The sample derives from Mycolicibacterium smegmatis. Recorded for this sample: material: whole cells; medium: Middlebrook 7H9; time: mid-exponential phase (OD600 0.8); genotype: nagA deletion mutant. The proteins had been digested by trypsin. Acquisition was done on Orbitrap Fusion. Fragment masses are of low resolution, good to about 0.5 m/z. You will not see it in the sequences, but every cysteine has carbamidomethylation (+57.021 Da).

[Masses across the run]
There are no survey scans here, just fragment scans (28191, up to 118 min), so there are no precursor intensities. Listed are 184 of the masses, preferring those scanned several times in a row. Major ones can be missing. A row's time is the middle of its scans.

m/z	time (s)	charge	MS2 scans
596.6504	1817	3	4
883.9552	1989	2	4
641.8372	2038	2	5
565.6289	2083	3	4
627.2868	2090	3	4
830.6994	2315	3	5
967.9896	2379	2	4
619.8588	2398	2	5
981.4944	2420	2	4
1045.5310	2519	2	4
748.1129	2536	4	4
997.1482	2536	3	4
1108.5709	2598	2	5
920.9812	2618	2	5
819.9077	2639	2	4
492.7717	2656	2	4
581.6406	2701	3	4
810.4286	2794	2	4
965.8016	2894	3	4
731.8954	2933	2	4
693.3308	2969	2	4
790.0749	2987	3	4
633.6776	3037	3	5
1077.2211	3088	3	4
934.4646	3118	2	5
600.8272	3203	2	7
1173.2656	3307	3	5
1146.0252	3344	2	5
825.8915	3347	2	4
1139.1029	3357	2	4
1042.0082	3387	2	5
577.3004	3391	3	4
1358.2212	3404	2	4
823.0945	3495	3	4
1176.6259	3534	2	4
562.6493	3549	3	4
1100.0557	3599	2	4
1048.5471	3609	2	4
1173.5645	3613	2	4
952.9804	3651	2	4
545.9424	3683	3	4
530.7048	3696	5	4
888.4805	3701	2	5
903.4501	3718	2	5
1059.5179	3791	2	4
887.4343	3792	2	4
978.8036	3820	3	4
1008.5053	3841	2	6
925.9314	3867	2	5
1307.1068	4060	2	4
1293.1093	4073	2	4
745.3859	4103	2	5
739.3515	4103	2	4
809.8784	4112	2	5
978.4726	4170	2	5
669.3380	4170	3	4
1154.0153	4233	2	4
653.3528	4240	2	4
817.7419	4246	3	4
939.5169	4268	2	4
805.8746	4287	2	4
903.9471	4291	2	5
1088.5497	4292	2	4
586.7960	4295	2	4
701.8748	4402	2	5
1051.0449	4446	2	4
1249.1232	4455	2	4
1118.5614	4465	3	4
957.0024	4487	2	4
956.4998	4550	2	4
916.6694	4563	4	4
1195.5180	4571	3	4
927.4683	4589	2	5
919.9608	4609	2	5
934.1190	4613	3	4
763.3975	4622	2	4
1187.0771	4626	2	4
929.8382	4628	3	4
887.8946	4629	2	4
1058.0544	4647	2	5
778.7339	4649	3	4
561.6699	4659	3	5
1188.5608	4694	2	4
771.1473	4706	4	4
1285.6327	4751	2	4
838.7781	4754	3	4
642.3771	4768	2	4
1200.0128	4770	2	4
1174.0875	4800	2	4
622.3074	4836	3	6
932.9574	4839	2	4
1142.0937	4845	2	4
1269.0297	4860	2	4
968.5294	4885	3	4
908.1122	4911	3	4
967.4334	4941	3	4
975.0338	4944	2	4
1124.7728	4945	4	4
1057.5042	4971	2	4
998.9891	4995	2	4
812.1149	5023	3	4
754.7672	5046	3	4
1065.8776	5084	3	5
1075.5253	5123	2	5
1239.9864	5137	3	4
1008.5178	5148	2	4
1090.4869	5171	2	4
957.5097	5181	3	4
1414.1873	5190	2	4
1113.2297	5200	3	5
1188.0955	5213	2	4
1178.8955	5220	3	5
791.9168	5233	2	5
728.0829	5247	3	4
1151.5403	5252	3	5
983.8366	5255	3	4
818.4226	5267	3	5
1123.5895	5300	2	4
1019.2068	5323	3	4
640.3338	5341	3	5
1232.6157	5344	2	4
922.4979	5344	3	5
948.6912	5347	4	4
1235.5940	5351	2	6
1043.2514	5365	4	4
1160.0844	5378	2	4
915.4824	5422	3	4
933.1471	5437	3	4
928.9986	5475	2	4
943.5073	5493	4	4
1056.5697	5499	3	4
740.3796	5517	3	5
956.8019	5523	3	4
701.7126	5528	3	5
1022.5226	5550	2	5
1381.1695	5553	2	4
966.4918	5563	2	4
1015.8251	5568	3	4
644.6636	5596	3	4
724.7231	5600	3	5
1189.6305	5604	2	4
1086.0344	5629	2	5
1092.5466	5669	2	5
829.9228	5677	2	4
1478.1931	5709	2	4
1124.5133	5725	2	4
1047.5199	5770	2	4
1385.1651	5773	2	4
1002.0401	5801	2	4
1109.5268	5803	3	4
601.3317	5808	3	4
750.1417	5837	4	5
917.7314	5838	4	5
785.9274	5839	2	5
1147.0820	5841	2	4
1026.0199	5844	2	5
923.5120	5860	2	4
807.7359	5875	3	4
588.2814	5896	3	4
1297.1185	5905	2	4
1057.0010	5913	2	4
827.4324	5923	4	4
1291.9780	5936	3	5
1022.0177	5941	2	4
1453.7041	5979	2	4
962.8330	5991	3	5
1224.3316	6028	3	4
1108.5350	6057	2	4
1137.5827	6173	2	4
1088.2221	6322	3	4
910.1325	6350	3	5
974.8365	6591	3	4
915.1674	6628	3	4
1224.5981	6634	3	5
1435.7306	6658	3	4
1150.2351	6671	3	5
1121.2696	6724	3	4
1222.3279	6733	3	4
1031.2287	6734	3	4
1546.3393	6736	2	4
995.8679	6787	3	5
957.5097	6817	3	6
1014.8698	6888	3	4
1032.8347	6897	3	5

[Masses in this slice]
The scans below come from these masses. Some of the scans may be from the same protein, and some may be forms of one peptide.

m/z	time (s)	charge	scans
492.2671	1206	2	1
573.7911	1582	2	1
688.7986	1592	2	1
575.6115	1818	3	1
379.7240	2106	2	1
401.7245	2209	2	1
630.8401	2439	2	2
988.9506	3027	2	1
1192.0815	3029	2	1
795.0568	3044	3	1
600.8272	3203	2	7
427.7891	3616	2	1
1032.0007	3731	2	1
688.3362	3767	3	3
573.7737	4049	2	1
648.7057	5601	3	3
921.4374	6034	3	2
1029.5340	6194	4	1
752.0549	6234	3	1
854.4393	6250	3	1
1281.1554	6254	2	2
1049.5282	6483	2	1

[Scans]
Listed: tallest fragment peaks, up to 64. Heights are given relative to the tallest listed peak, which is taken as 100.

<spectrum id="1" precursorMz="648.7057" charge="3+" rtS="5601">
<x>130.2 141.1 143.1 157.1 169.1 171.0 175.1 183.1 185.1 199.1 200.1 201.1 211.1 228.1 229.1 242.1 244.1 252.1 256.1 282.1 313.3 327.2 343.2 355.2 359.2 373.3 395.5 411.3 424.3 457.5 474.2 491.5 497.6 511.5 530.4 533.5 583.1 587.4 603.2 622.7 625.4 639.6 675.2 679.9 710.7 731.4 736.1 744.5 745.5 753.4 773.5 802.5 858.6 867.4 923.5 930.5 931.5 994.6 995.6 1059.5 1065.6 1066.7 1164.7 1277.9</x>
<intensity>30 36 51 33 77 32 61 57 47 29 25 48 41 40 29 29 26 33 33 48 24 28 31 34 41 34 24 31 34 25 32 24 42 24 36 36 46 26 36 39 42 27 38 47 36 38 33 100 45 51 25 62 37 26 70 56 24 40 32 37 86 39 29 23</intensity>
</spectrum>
What each peak is:
175.1	y1 +R
373.3	y3 +VV
625.4	y5 +HD
313.3	y5²⁺
753.4	y6 +Q
923.5	y8 +GI
994.6	y9 +A
1065.6	y10 +A
533.5	y10²⁺
1164.7	y11 +V
583.1	y11²⁺
1277.9	y12 +L
639.6	y12²⁺
675.2	y13²⁺ +A
710.7	y14²⁺ +A
474.2	y14³⁺
802.5	y16²⁺ +AI
143.1	b2 +AA
244.1	b3 +T
511.5	b12²⁺
157.1	y1-H2O
587.4	b14-H2O²⁺
995.6	y9 isotope
1066.7	y10 isotope
Plausible peptides:
  AATPAIAALVAAGIQHDVVR: 0.99

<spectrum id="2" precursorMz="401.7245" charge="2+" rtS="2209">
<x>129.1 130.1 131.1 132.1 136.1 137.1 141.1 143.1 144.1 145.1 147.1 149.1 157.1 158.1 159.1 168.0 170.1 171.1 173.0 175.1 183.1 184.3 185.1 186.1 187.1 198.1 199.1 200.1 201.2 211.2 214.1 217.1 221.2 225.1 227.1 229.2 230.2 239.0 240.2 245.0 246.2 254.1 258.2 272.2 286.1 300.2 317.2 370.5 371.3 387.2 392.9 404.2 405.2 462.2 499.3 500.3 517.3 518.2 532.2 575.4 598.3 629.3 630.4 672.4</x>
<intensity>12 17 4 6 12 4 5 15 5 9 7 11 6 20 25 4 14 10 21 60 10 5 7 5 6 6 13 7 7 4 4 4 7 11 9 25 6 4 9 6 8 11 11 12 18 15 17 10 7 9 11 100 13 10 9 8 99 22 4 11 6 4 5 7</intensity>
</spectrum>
What each peak is:
175.1	y1 +R
246.2	y2 +A
317.2	y3 +A
404.2	y4 +S
517.3	y5 +L
630.4	y6 +L
173.0	b2 +DG
286.1	b3 +L
157.1	y1-H2O
387.2	y4-NH3
499.3	y5-H2O
145.1	a2
258.2	a3
392.9	prec-H2O²⁺
405.2	y4 isotope
518.2	y5 isotope
Plausible peptides:
  DGLLSAAR: 0.99

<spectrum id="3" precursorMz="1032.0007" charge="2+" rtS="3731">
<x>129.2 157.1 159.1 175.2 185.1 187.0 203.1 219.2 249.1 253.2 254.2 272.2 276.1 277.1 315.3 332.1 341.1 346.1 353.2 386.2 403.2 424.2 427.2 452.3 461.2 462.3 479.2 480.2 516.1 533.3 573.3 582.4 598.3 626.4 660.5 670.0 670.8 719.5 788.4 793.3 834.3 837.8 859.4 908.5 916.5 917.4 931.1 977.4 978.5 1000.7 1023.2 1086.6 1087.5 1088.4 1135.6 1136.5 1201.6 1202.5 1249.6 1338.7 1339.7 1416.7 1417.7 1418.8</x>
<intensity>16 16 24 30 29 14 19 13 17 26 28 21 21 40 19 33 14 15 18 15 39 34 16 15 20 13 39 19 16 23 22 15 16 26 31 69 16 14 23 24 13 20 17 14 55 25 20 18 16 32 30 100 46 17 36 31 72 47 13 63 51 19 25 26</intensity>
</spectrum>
What each peak is:
346.1	y4
403.2	y5 +G
573.3	y7 +GI
660.5	y8 +S
788.4	y9 +Q
859.4	y10 +A
916.5	y11 +G
1086.6	y13 +GL
1201.6	y14 +D
1338.7	y15 +H
670.0	y15²⁺
719.5	y16²⁺ +V
931.1	y19²⁺ +FEF
203.1	b2 +TT
479.2	b4 +FE
626.4	b5 +F
977.4	b8 +VHD
157.1	y1-H2O
272.2	y3-NH3
185.1	b2-H2O
332.1	b3-H2O
461.2	b4-H2O
598.3	a5
834.3	a7
175.2	y1 or a2
1023.2	prec-H2O²⁺
917.4	y11 isotope
1087.5	y13 isotope
1202.5	y14 isotope
1339.7	y15 isotope
Plausible peptides:
  TTFEFVHDGLGAQSGIGGGGR: 0.99

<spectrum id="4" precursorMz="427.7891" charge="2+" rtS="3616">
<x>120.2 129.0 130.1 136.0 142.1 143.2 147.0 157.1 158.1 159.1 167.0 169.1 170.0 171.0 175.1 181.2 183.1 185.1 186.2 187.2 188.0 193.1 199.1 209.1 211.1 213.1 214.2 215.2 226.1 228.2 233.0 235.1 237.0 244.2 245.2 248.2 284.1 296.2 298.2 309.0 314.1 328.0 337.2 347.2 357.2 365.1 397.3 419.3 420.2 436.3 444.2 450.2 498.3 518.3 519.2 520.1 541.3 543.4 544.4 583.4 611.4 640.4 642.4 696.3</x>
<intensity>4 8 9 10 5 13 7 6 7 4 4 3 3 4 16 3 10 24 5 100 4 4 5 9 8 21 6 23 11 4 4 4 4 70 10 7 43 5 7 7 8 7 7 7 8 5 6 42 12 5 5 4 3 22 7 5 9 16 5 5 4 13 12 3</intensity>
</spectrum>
What each peak is:
147.0	y1 +K
244.2	y2 +P
357.2	y3 +L
541.3	y5 +IA
640.4	y6 +V
314.1	b3 +TLV
498.3	b5 +IA
611.4	b6 +L
129.0	y1-H2O
130.1	y1-NH3
226.1	y2-H2O
296.2	b3-H2O
187.2	a2
583.4	a6
Plausible peptides:
  TLVIALPK: 0.99

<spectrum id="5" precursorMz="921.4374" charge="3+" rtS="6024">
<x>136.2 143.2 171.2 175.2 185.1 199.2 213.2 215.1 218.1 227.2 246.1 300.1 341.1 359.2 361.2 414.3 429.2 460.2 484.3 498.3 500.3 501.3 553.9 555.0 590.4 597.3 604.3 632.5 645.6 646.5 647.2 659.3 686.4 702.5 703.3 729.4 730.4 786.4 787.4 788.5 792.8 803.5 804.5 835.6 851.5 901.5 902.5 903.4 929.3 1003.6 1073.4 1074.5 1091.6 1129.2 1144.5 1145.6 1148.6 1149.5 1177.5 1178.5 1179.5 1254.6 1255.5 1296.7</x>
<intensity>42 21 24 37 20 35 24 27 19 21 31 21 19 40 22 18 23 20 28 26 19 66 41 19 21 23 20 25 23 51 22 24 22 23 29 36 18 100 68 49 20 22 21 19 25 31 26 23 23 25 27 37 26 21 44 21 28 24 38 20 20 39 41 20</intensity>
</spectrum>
What each peak is:
175.2	y1 +R
227.2	y3²⁺ +M[Oxidation]M
1091.6	y8
703.3	y12²⁺
143.2	b2 +AA
792.8	b17²⁺
1073.4	y8-H2O or b22-H2O²⁺
Plausible peptides:
  AAQTAAEIAMVTKAVGASTDQFM[Oxidation]M[Oxidation]MR: 0.20
  AAQTAAEIAMVTKAVGASTDQFM[Oxidation]MM[Oxidation]R: 0.20
  SRAELEELYGFLTPDDETVVYCR: 0.15
  AAQTAAEIAMVTKAVGASTDQFMM[Oxidation]M[Oxidation]R: 0.05

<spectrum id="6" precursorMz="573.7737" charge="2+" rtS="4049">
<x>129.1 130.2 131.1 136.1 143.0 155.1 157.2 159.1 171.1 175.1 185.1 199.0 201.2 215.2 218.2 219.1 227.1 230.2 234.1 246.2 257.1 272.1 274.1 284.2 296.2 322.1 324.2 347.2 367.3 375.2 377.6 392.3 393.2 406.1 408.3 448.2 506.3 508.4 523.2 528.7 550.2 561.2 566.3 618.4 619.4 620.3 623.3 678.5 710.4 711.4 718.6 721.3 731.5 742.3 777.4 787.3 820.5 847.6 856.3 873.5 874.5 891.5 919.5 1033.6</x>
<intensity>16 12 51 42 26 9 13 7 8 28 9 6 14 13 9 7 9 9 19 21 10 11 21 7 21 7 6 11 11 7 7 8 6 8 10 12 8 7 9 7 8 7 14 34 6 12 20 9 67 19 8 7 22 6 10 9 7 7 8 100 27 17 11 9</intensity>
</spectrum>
What each peak is:
175.1	y1 +R
322.1	y2 +F
566.3	y4 +PF
623.3	y5 +G
710.4	y6 +S
873.5	y7 +Y
1033.6	y8 +C
274.1	b2 +LC
678.5	b6
157.2	y1-H2O
508.4	y8-H2O²⁺
246.2	a2
136.1	immonium Y
711.4	y6 isotope
874.5	y7 isotope
Plausible peptides:
  LCYSGPFFR: 0.99

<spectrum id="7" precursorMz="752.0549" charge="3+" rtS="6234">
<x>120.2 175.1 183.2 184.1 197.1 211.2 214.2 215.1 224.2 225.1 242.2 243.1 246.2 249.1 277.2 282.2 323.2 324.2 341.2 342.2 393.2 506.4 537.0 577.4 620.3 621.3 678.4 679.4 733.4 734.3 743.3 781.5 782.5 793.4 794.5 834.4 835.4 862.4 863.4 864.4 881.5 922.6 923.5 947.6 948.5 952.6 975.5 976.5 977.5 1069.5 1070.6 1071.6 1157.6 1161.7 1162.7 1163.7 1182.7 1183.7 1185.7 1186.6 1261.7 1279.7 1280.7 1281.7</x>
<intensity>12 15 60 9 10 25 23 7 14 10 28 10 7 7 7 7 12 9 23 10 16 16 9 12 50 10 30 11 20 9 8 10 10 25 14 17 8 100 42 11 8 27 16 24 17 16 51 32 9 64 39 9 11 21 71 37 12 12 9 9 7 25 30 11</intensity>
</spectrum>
What each peak is:
175.1	y1 +R
246.2	y2 +A
393.2	y3 +F
197.1	y3²⁺
506.4	y4 +L
577.4	y5 +A
678.4	y6 +T
793.4	y7 +D
922.6	y8 +E
1069.5	y9 +F
1182.7	y10 +I
1279.7	y11 +P
620.3	b6
733.4	b7 +I
862.4	b8 +E
975.5	b9 +L
537.0	b10²⁺ +P
1185.7	b11 +I
1261.7	y11-H2O
211.2	b2-NH3
834.4	a8
120.2	immonium F
621.3	b6 isotope
679.4	y6 isotope
734.3	b7 isotope
794.5	y7 isotope
863.4	b8 isotope
923.5	y8 isotope
976.5	b9 isotope
1070.6	y9 isotope
Plausible peptides:
  RAGYGDIELPIFEDTALFAR: 0.99

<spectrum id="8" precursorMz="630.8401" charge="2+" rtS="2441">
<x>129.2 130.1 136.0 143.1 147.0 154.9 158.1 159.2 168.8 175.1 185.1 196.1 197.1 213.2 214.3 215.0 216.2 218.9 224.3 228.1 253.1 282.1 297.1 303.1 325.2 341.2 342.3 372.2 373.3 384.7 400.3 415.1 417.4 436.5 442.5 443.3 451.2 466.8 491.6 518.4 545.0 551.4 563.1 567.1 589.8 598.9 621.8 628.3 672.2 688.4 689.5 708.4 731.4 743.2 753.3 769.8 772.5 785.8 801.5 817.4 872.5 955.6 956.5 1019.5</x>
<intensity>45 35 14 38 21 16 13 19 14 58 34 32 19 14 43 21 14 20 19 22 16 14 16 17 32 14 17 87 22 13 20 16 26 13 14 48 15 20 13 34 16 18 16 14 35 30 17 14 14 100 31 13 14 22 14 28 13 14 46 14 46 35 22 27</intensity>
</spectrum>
What each peak is:
175.1	y1 +R
303.1	y2 +Q
518.4	y4 +TN
688.4	y6 +GI
801.5	y7 +L
872.5	y8 +A
1019.5	y9 +M[Oxidation]
567.1	y10²⁺ +I
158.1	y1-NH3
372.2	b3-NH3
443.3	b4-NH3
214.3	a2
621.8	prec-H2O²⁺
373.3	b3-NH3 isotope
689.5	y6 isotope
Plausible peptides:
  QIM[Oxidation]ALGITNQR: 0.99

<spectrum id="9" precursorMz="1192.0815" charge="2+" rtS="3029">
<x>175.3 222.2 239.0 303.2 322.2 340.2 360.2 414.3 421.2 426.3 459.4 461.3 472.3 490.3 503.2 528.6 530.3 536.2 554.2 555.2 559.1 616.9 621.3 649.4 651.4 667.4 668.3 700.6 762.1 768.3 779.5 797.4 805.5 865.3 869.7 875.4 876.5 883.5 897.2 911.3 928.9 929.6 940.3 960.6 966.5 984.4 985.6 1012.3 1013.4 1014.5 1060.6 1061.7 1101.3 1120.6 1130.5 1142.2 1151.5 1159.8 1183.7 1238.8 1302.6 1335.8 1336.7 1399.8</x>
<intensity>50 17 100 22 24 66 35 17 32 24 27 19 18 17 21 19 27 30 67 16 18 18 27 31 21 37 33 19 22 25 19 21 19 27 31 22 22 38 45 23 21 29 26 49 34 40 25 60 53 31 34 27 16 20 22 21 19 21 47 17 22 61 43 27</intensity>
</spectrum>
What each peak is:
175.3	y1 +R
303.2	y2 +Q
360.2	y3 +G
459.4	y4 +V
530.3	y5 +A
805.5	y8 +GM[Oxidation]A
876.5	y9 +A
1302.6	y13
1399.8	y14 +P
700.6	y14²⁺
239.0	b2 +TH
340.2	b3 +T
554.2	b5 +VD
667.4	b6 +L
768.3	b7 +T
883.5	b8 +D
984.4	b9 +T
322.2	b3-H2O
421.2	b4-H2O
536.2	b5-H2O
649.4	b6-H2O
865.3	b8-H2O
966.5	b9-H2O
555.2	b5 isotope
985.6	b9 isotope
Plausible peptides:
  THTVDLTDTPPETVAGM[Oxidation]AAVGQR: 0.99

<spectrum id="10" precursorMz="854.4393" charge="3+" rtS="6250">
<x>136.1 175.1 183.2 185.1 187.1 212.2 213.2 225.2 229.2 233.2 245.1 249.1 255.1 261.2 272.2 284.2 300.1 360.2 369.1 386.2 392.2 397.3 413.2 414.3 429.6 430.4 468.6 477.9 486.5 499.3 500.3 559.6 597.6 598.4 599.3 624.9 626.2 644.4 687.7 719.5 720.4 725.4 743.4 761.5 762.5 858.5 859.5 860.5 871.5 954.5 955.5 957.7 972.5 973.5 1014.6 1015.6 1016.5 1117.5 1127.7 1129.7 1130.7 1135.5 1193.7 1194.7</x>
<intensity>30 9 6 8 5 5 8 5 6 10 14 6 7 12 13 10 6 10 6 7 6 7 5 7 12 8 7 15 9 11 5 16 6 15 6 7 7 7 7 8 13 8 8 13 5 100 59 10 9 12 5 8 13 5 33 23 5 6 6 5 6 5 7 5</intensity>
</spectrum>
What each peak is:
175.1	y1 +R
272.2	y2 +P
499.3	y4 +IN
598.4	y5 +V
761.5	y6 +Y
858.5	y7 +P
957.7	y8 +V
1014.6	y9 +G
1127.7	y10 +L
414.3	b3 +EHF
644.4	b5 +ET
743.4	b6 +V
871.5	b7 +Q
972.5	b8 +T
1135.5	b9 +Y
624.9	b10²⁺ +L
255.1	y2-NH3
369.1	y3-NH3
249.1	b2-H2O
626.2	b5-H2O
725.4	b6-H2O
954.5	b8-H2O
1117.5	b9-H2O
136.1	immonium Y
599.3	y5 isotope
762.5	y6 isotope
859.5	y7 isotope
1015.6	y9 isotope
Plausible peptides:
  EHFETVQTYLDALGVPYVINPR: 0.99

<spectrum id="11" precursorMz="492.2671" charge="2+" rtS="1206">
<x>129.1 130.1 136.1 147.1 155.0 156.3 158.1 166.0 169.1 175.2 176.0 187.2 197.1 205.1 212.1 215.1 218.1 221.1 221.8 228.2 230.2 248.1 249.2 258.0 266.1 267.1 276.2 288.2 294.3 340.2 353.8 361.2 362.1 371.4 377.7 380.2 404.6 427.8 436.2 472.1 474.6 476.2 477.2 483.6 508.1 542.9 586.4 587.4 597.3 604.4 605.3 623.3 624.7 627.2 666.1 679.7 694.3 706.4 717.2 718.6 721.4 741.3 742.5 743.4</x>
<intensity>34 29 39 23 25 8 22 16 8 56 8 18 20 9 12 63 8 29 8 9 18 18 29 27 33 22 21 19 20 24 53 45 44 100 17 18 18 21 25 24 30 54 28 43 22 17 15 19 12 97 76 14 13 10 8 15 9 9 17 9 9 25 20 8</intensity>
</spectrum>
What each peak is:
175.2	y1 +R
288.2	y2 +I
476.2	y4 +TS
604.4	y5 +Q
741.3	y6 +H
371.4	y6²⁺
380.2	b3 +EIH
508.1	b4 +Q
158.1	y1-NH3
215.1	a2
483.6	prec-H2O²⁺
Plausible peptides:
  EIHQTSIR: 0.99

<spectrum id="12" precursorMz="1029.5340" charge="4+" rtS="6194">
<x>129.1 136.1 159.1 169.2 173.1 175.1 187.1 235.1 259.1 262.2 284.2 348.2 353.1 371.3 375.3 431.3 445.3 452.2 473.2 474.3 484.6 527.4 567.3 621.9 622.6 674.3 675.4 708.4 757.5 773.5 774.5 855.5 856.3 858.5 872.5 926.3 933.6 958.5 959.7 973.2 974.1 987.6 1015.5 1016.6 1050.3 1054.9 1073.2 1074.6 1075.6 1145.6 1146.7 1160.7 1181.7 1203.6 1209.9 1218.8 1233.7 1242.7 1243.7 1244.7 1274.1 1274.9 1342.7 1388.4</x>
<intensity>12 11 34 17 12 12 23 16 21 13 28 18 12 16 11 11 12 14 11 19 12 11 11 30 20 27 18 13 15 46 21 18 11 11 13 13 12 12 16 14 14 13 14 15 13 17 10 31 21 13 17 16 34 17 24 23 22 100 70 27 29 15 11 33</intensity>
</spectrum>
What each peak is:
175.1	y1 +R
262.2	y2 +S
375.3	y3 +L
474.3	y4 +V
674.3	y6 +AE
773.5	y7 +V
872.5	y8 +V
959.7	y9 +S
1145.6	y11 +AD
1242.7	y12 +P
621.9	y12²⁺
235.1	b2 +YA
348.2	b3 +L
1203.6	b11
973.2	b19²⁺
1073.2	b21²⁺ +LS
1209.9	b24²⁺ +TGD
1074.6	y10 or b10
136.1	immonium Y
774.5	y7 isotope
1243.7	y12 isotope
Plausible peptides:
  YALVAGDRDIEAGTVGLKDLSTGDQIDVPADSVVAEVLSR: 0.90

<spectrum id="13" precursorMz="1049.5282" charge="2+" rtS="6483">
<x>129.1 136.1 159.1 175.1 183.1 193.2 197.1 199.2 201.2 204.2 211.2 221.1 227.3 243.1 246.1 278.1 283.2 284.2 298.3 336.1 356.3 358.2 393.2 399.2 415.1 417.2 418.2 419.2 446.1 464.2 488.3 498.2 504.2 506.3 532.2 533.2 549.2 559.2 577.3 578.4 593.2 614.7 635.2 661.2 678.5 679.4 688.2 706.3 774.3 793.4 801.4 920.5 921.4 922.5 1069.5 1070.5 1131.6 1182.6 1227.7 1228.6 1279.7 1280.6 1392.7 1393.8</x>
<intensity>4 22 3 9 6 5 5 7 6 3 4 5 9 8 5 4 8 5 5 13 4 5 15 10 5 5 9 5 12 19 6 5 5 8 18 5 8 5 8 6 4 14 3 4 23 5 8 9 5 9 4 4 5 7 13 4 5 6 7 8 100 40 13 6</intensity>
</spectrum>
Against scan 7, this peptide measures about 156.10 Da lighter. Recurring here: that scan's y3, y4, y6, y7, y8, y9, y10 and y11. Shifted by that mass: that scan's b6 to 464.2 (b5 here), b8 to 706.3 (b7 here).
What each peak is:
175.1	y1 +R
246.1	y2 +A
393.2	y3 +F
506.3	y4 +L
678.5	y6 +TA
793.4	y7 +D
922.5	y8 +E
1069.5	y9 +F
1182.6	y10 +I
1279.7	y11 +P
1392.7	y12 +L
129.1	b2 +AG
464.2	b5 +YGD
706.3	b7 +IE
488.3	y4-H2O
446.1	b5-H2O
559.2	b6-H2O
688.2	b7-H2O
801.4	b8-H2O
549.2	a6
577.3	y5 or b6
136.1	immonium Y
679.4	y6 isotope
1070.5	y9 isotope
1280.6	y11 isotope
1393.8	y12 isotope
Plausible peptides:
  AGYGDIELPIFEDTALFAR: 0.99

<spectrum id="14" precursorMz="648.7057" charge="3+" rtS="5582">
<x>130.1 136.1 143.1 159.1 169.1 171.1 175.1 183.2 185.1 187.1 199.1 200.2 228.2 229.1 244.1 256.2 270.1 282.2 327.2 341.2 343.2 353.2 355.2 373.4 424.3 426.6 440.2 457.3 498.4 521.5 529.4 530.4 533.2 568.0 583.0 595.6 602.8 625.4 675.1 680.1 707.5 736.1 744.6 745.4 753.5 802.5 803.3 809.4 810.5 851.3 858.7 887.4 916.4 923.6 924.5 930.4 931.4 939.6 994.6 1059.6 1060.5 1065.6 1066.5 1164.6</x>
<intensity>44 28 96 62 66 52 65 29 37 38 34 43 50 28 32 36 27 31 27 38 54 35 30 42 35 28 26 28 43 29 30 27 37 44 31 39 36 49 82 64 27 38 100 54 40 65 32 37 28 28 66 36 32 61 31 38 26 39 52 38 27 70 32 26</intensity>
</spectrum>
Same precursor as scan 1 and at about the same time. The peaks in common include that scan's y6, y8, y9, y10, y11, y11²⁺, y13²⁺ and y16²⁺.
What each peak is:
175.1	y1 +R
373.4	y3 +VV
625.4	y5 +HD
753.5	y6 +Q
923.6	y8 +GI
994.6	y9 +A
1065.6	y10 +A
1164.6	y11 +V
583.0	y11²⁺
426.6	y12³⁺ +L
675.1	y13²⁺ +A
802.5	y16²⁺ +AIA
851.3	y17²⁺ +P
568.0	y17³⁺
143.1	b2 +AA
244.1	b3 +T
341.2	b4 +P
440.2	b10²⁺
355.2	y3-H2O
924.5	y8 isotope
1066.5	y10 isotope
Plausible peptides:
  AATPAIAALVAAGIQHDVVR: 0.99

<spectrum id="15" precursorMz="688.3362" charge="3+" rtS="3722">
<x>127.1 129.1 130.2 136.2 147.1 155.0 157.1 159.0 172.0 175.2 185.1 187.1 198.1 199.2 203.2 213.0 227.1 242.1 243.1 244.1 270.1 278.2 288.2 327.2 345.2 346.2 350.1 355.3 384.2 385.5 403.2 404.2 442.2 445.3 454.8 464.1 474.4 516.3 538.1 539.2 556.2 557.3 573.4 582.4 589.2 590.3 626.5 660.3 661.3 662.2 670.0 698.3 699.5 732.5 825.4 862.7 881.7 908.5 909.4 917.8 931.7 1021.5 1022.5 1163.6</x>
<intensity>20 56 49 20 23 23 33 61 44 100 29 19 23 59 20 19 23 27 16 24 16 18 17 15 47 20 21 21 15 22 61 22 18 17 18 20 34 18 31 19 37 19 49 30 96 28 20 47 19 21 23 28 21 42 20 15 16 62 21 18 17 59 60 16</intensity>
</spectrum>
The same neutral mass as scan 3, at another charge and at about the same time. The peaks in common include scan 3's b2, b5, y5, y7, y8 and y15²⁺.
What each peak is:
175.2	y1 +R
403.2	y5
516.3	y6 +I
573.4	y7 +G
660.3	y8 +S
670.0	y15²⁺
203.2	b2 +TT
350.1	b3 +F
626.5	b5 +EF
157.1	y1-H2O
185.1	b2-H2O
404.2	y5 isotope
661.3	y8 isotope
Plausible peptides:
  TTFEFVHDGLGAQSGIGGGGR: 0.99

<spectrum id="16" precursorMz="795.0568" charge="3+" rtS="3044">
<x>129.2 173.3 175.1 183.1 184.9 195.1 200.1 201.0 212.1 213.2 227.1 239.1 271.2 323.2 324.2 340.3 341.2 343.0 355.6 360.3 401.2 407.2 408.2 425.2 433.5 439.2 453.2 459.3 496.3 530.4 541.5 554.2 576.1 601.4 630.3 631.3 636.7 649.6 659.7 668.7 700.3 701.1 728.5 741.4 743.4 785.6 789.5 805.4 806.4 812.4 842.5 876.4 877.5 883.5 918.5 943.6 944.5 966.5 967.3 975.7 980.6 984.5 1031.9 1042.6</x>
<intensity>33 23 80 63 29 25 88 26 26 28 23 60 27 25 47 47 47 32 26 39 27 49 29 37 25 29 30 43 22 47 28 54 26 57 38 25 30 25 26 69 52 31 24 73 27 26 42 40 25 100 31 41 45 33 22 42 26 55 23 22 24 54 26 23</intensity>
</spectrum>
The same neutral mass as scan 9, at another charge and at about the same time. Recurring here: scan 9's b9, y1, y3, y4, y5, y8, y9 and y14²⁺.
What each peak is:
175.1	y1 +R
360.3	y3 +GQ
459.3	y4 +V
530.4	y5 +A
601.4	y6 +A
805.4	y8 +GM[Oxidation]
876.4	y9 +A
975.7	y10 +V
700.3	y14²⁺
239.1	b2 +TH
340.3	b3 +T
439.2	b4 +V
554.2	b5 +D
883.5	b8 +LTD
984.5	b9 +T
541.5	b10²⁺ +P
966.5	b9-H2O
918.5	b18-H2O²⁺
806.4	y8 isotope
967.3	b9-H2O isotope
Plausible peptides:
  THTVDLTDTPPETVAGM[Oxidation]AAVGQR: 0.99

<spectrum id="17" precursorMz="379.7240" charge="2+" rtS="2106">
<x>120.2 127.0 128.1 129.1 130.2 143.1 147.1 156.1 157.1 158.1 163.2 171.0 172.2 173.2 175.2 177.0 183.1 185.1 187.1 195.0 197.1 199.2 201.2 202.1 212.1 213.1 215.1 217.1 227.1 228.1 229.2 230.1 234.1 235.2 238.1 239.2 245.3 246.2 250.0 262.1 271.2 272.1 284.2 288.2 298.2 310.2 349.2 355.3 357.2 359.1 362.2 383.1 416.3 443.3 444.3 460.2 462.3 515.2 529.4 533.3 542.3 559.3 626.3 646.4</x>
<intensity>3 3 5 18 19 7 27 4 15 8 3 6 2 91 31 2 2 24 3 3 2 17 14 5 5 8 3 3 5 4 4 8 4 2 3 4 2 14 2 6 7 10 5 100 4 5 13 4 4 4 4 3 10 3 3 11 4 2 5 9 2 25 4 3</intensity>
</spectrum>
What each peak is:
147.1	y1 +K
246.2	y2 +V
359.1	y3 +L
416.3	y4 +G
529.4	y5 +L
230.1	b2 +DN
129.1	y1-H2O
130.2	y1-NH3
229.2	y2-NH3
212.1	b2-H2O
213.1	b2-NH3
383.1	b4-NH3
Plausible peptides:
  DNLGLVK: 0.90

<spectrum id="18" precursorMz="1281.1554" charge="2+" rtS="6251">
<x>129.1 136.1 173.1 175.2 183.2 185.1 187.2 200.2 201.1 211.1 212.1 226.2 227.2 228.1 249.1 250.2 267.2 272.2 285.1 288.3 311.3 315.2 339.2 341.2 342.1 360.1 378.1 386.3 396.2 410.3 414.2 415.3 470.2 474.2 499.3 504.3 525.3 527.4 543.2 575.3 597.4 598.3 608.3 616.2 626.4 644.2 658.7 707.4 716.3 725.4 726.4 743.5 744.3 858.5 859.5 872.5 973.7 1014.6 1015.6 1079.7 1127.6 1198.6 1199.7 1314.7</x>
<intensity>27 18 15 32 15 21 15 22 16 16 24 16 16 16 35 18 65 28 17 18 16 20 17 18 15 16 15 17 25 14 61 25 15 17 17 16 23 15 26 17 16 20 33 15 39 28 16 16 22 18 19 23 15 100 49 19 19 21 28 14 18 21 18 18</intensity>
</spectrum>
The same neutral mass as scan 10, at another charge and at about the same time. Shared peaks include that scan's b5, y1, y2, y4, y5, y7, y9 and y10.
What each peak is:
175.2	y1 +R
272.2	y2 +P
386.3	y3 +N
499.3	y4 +I
598.3	y5 +V
858.5	y7 +PY
1014.6	y9 +GV
1127.6	y10 +L
1198.6	y11 +A
267.2	b2 +EH
414.2	b3 +F
543.2	b4 +E
644.2	b5 +T
249.1	b2-H2O
396.2	b3-H2O
525.3	b4-H2O
626.4	b5-H2O
725.4	b6-H2O
616.2	a5
743.5	y6-H2O or b6
136.1	immonium Y
859.5	y7 isotope
1199.7	y11 isotope
Plausible peptides:
  EHFETVQTYLDALGVPYVINPR: 0.99

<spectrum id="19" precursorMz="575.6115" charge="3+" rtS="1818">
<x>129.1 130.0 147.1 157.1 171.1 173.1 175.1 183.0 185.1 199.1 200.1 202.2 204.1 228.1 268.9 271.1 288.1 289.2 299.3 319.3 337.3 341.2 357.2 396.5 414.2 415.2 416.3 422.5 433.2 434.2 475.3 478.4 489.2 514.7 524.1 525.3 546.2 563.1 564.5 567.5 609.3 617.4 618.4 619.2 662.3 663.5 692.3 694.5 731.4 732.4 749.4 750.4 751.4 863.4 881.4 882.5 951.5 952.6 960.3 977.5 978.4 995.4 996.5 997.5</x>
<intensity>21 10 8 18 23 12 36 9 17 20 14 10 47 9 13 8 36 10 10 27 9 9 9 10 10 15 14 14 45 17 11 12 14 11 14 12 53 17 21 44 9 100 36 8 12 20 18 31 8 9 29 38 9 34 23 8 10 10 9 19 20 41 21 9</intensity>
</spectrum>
What each peak is:
147.1	y1 +K
204.1	y2 +G
319.3	y3 +D
433.2	y4 +N
546.2	y5 +I
617.4	y6 +A
881.4	b9
995.4	b10 +N
129.1	y1-H2O
415.2	y4-H2O
199.1	b2-H2O
692.3	b7-H2O
749.4	b8-H2O
489.2	b10-H2O²⁺
434.2	y4 isotope
618.4	y6 isotope
882.5	b9 isotope
996.5	b10 isotope
Plausible peptides:
  ESGLHADGNNIAINDGK: 0.99

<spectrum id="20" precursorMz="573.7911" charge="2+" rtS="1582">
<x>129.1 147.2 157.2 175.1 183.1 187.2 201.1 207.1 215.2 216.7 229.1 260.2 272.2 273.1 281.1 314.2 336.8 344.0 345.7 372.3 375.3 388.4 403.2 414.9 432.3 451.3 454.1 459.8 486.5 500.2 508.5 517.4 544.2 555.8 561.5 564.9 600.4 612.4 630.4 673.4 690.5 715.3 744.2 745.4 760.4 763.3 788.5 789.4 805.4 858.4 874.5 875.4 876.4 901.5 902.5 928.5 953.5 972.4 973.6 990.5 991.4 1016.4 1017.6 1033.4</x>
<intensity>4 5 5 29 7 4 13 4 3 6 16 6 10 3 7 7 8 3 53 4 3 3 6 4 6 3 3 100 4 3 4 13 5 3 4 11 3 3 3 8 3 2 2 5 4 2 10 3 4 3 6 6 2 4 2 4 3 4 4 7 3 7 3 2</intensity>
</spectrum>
What each peak is:
175.1	y1 +R
432.3	y3 +TR
561.5	y4 +E
690.5	y5 +E
345.7	y5²⁺
805.4	y6 +D
459.8	y7²⁺ +L
1033.4	y8 +D
517.4	y8²⁺
229.1	b2 +LD
715.3	b6
972.4	b8 +TR
157.2	y1-H2O
272.2	y4-H2O²⁺
673.4	y5-NH3
901.5	y7-NH3
1016.4	y8-NH3
201.1	a2
788.5	a7 or y6-NH3
564.9	prec-H2O²⁺
902.5	y7-NH3 isotope
1017.6	y8-NH3 isotope
Plausible peptides:
  LDLDEETRR: 0.99

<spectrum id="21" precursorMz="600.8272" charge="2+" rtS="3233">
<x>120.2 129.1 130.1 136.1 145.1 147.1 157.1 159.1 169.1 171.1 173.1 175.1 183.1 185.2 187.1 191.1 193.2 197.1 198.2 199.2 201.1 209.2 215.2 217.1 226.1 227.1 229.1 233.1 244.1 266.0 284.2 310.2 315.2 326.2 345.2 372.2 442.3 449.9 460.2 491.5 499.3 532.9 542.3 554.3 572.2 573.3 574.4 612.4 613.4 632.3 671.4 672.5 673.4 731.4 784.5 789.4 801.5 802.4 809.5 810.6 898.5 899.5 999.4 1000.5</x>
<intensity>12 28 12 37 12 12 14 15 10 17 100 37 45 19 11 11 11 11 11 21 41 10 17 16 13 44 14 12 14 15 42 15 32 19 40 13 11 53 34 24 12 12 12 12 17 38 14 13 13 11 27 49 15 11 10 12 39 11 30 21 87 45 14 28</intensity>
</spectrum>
What each peak is:
147.1	y1 +K
315.2	y3 +PA
572.2	y5 +EQ
671.4	y6 +V
784.5	y7 +L
899.5	y8 +D
1000.5	y9 +T
201.1	b2 +SL
129.1	y1-H2O
554.3	y5-H2O
183.1	b2-H2O
284.2	b3-H2O
173.1	a2
Plausible peptides:
  SLTDLVEQPAK: 0.90
  SLTDLVEQAPK: 0.10
Two adjacent residues could be the other way round.

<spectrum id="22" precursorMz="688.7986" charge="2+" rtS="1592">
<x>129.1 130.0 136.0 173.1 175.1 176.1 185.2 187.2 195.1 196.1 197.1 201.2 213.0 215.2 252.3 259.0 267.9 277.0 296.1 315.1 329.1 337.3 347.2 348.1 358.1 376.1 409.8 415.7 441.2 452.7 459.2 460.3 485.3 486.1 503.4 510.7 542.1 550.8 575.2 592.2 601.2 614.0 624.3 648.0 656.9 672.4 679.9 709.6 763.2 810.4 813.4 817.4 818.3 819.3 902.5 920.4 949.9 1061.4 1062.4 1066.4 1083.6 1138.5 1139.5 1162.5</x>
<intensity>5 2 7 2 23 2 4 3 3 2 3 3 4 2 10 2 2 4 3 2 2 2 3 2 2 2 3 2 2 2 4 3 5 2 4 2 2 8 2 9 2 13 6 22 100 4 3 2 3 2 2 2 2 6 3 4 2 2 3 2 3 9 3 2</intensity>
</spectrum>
What each peak is:
175.1	y1 +R
347.2	y3 +GD
503.4	y4 +R
550.8	y9²⁺
624.3	y10²⁺ +M[Oxidation]
277.0	b2 +EM[Oxidation]
329.1	y3-H2O
485.3	y4-H2O
601.2	y5-NH3
672.4	y6-NH3
818.3	y7-H2O
819.3	y7-NH3
920.4	y8-NH3
1083.6	y9-NH3
259.0	b2-H2O
679.9	prec-H2O²⁺
136.0	immonium Y
486.1	y4-H2O isotope
Plausible peptides:
  EM[Oxidation]YTFADRGDR: 0.99

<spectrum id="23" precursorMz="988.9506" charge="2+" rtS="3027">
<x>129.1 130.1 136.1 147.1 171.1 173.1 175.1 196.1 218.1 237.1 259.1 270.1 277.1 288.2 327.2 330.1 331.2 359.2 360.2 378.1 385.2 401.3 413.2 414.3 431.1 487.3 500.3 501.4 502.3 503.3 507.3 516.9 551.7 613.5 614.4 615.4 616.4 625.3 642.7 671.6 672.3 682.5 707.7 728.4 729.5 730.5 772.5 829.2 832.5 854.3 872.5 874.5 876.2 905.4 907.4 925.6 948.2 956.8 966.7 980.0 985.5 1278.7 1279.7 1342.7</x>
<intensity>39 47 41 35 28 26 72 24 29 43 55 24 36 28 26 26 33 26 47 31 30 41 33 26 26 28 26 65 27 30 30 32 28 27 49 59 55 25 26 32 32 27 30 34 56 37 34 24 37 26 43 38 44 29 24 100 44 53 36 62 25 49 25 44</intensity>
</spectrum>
What each peak is:
147.1	y1 +K
218.1	y2 +A
507.3	y5 +SDS
872.5	y8 +DHL
985.5	y9 +L
1342.7	y12 +PLM[Oxidation]
707.7	y13²⁺ +A
277.1	b2 +EM[Oxidation]
378.1	b3 +T
129.1	y1-H2O
288.2	y3-NH3
854.3	y8-H2O
259.1	b2-H2O
360.2	b3-H2O
431.1	b4-H2O
980.0	prec-H2O²⁺
Plausible peptides:
  EM[Oxidation]TADAPLM[Oxidation]LDHLSDSAK: 0.99

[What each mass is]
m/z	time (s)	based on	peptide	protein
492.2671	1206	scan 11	EIHQTSIR	bpa
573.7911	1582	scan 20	LDLDEETRR	hisS
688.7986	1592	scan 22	EM[Oxidation]YTFADRGDR	hisS
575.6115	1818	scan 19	ESGLHADGNNIAINDGK	Histidine triad (HIT) protein (I7GEJ9)
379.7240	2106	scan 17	DNLGLVK	glpK
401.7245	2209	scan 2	DGLLSAAR	hisS
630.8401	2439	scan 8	QIM[Oxidation]ALGITNQR	glpK
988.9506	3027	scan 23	EM[Oxidation]TADAPLM[Oxidation]LDHLSDSAK	hisS
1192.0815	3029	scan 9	THTVDLTDTPPETVAGM[Oxidation]AAVGQR	Histidine triad (HIT) protein (I7GEJ9)
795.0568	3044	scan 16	THTVDLTDTPPETVAGM[Oxidation]AAVGQR	Histidine triad (HIT) protein (I7GEJ9)
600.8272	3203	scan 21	SLTDLVEQPAK	bpa
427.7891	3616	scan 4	TLVIALPK	Cys-tRNA(Pro)/Cys-tRNA(Cys) deacylase (I7F9V3)
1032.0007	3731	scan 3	TTFEFVHDGLGAQSGIGGGGR	hisS
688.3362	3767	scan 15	TTFEFVHDGLGAQSGIGGGGR	hisS
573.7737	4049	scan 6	LCYSGPFFR	hisS
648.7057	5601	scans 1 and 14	AATPAIAALVAAGIQHDVVR	Cys-tRNA(Pro)/Cys-tRNA(Cys) deacylase (I7F9V3)
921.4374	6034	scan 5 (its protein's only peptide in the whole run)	AAQTAAEIAMVTKAVGASTDQFM[Oxidation]M[Oxidation]MR (only a guess)	espE, if the peptide is right (rests on one peptide)
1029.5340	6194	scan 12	YALVAGDRDIEAGTVGLKDLSTGDQIDVPADSVVAEVLSR	hisS
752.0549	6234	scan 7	RAGYGDIELPIFEDTALFAR	hisS
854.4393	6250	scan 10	EHFETVQTYLDALGVPYVINPR	hisS
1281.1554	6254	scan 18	EHFETVQTYLDALGVPYVINPR	hisS
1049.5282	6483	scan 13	AGYGDIELPIFEDTALFAR	hisS

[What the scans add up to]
- Scans 1, 4 and 14: 2 peptides of Cys-tRNA(Pro)/Cys-tRNA(Cys) deacylase (MSMEI_1873, I7F9V3). These scans cover residues 26-45 and 76-83 of its 185 residues.
- Scans 2, 3, 6, 7, 10, 12, 13, 15, 18, 20, 22 and 23: 10 peptides of Histidine--tRNA ligase (hisS, A0QWK7). These scans cover residues 32-59, 71-81, 111-119, 193-201, 220-259, 270-290 and 384-423 of its 426 residues.
- Scans 8 and 17: 2 peptides of Glycerol kinase (glpK, A0R726). These scans cover residues 73-83 and 319-325 of its 505 residues.
- Scans 9, 16 and 19: 2 peptides of Histidine triad (HIT) protein (MSMEI_4900, I7GEJ9). These scans cover residues 44-66 and 73-89 of its 145 residues.
- Scans 11 and 21: 2 peptides of Bacterial proteasome activator (bpa, A0R5Z0). These scans cover residues 32-42 and 72-79 of its 175 residues.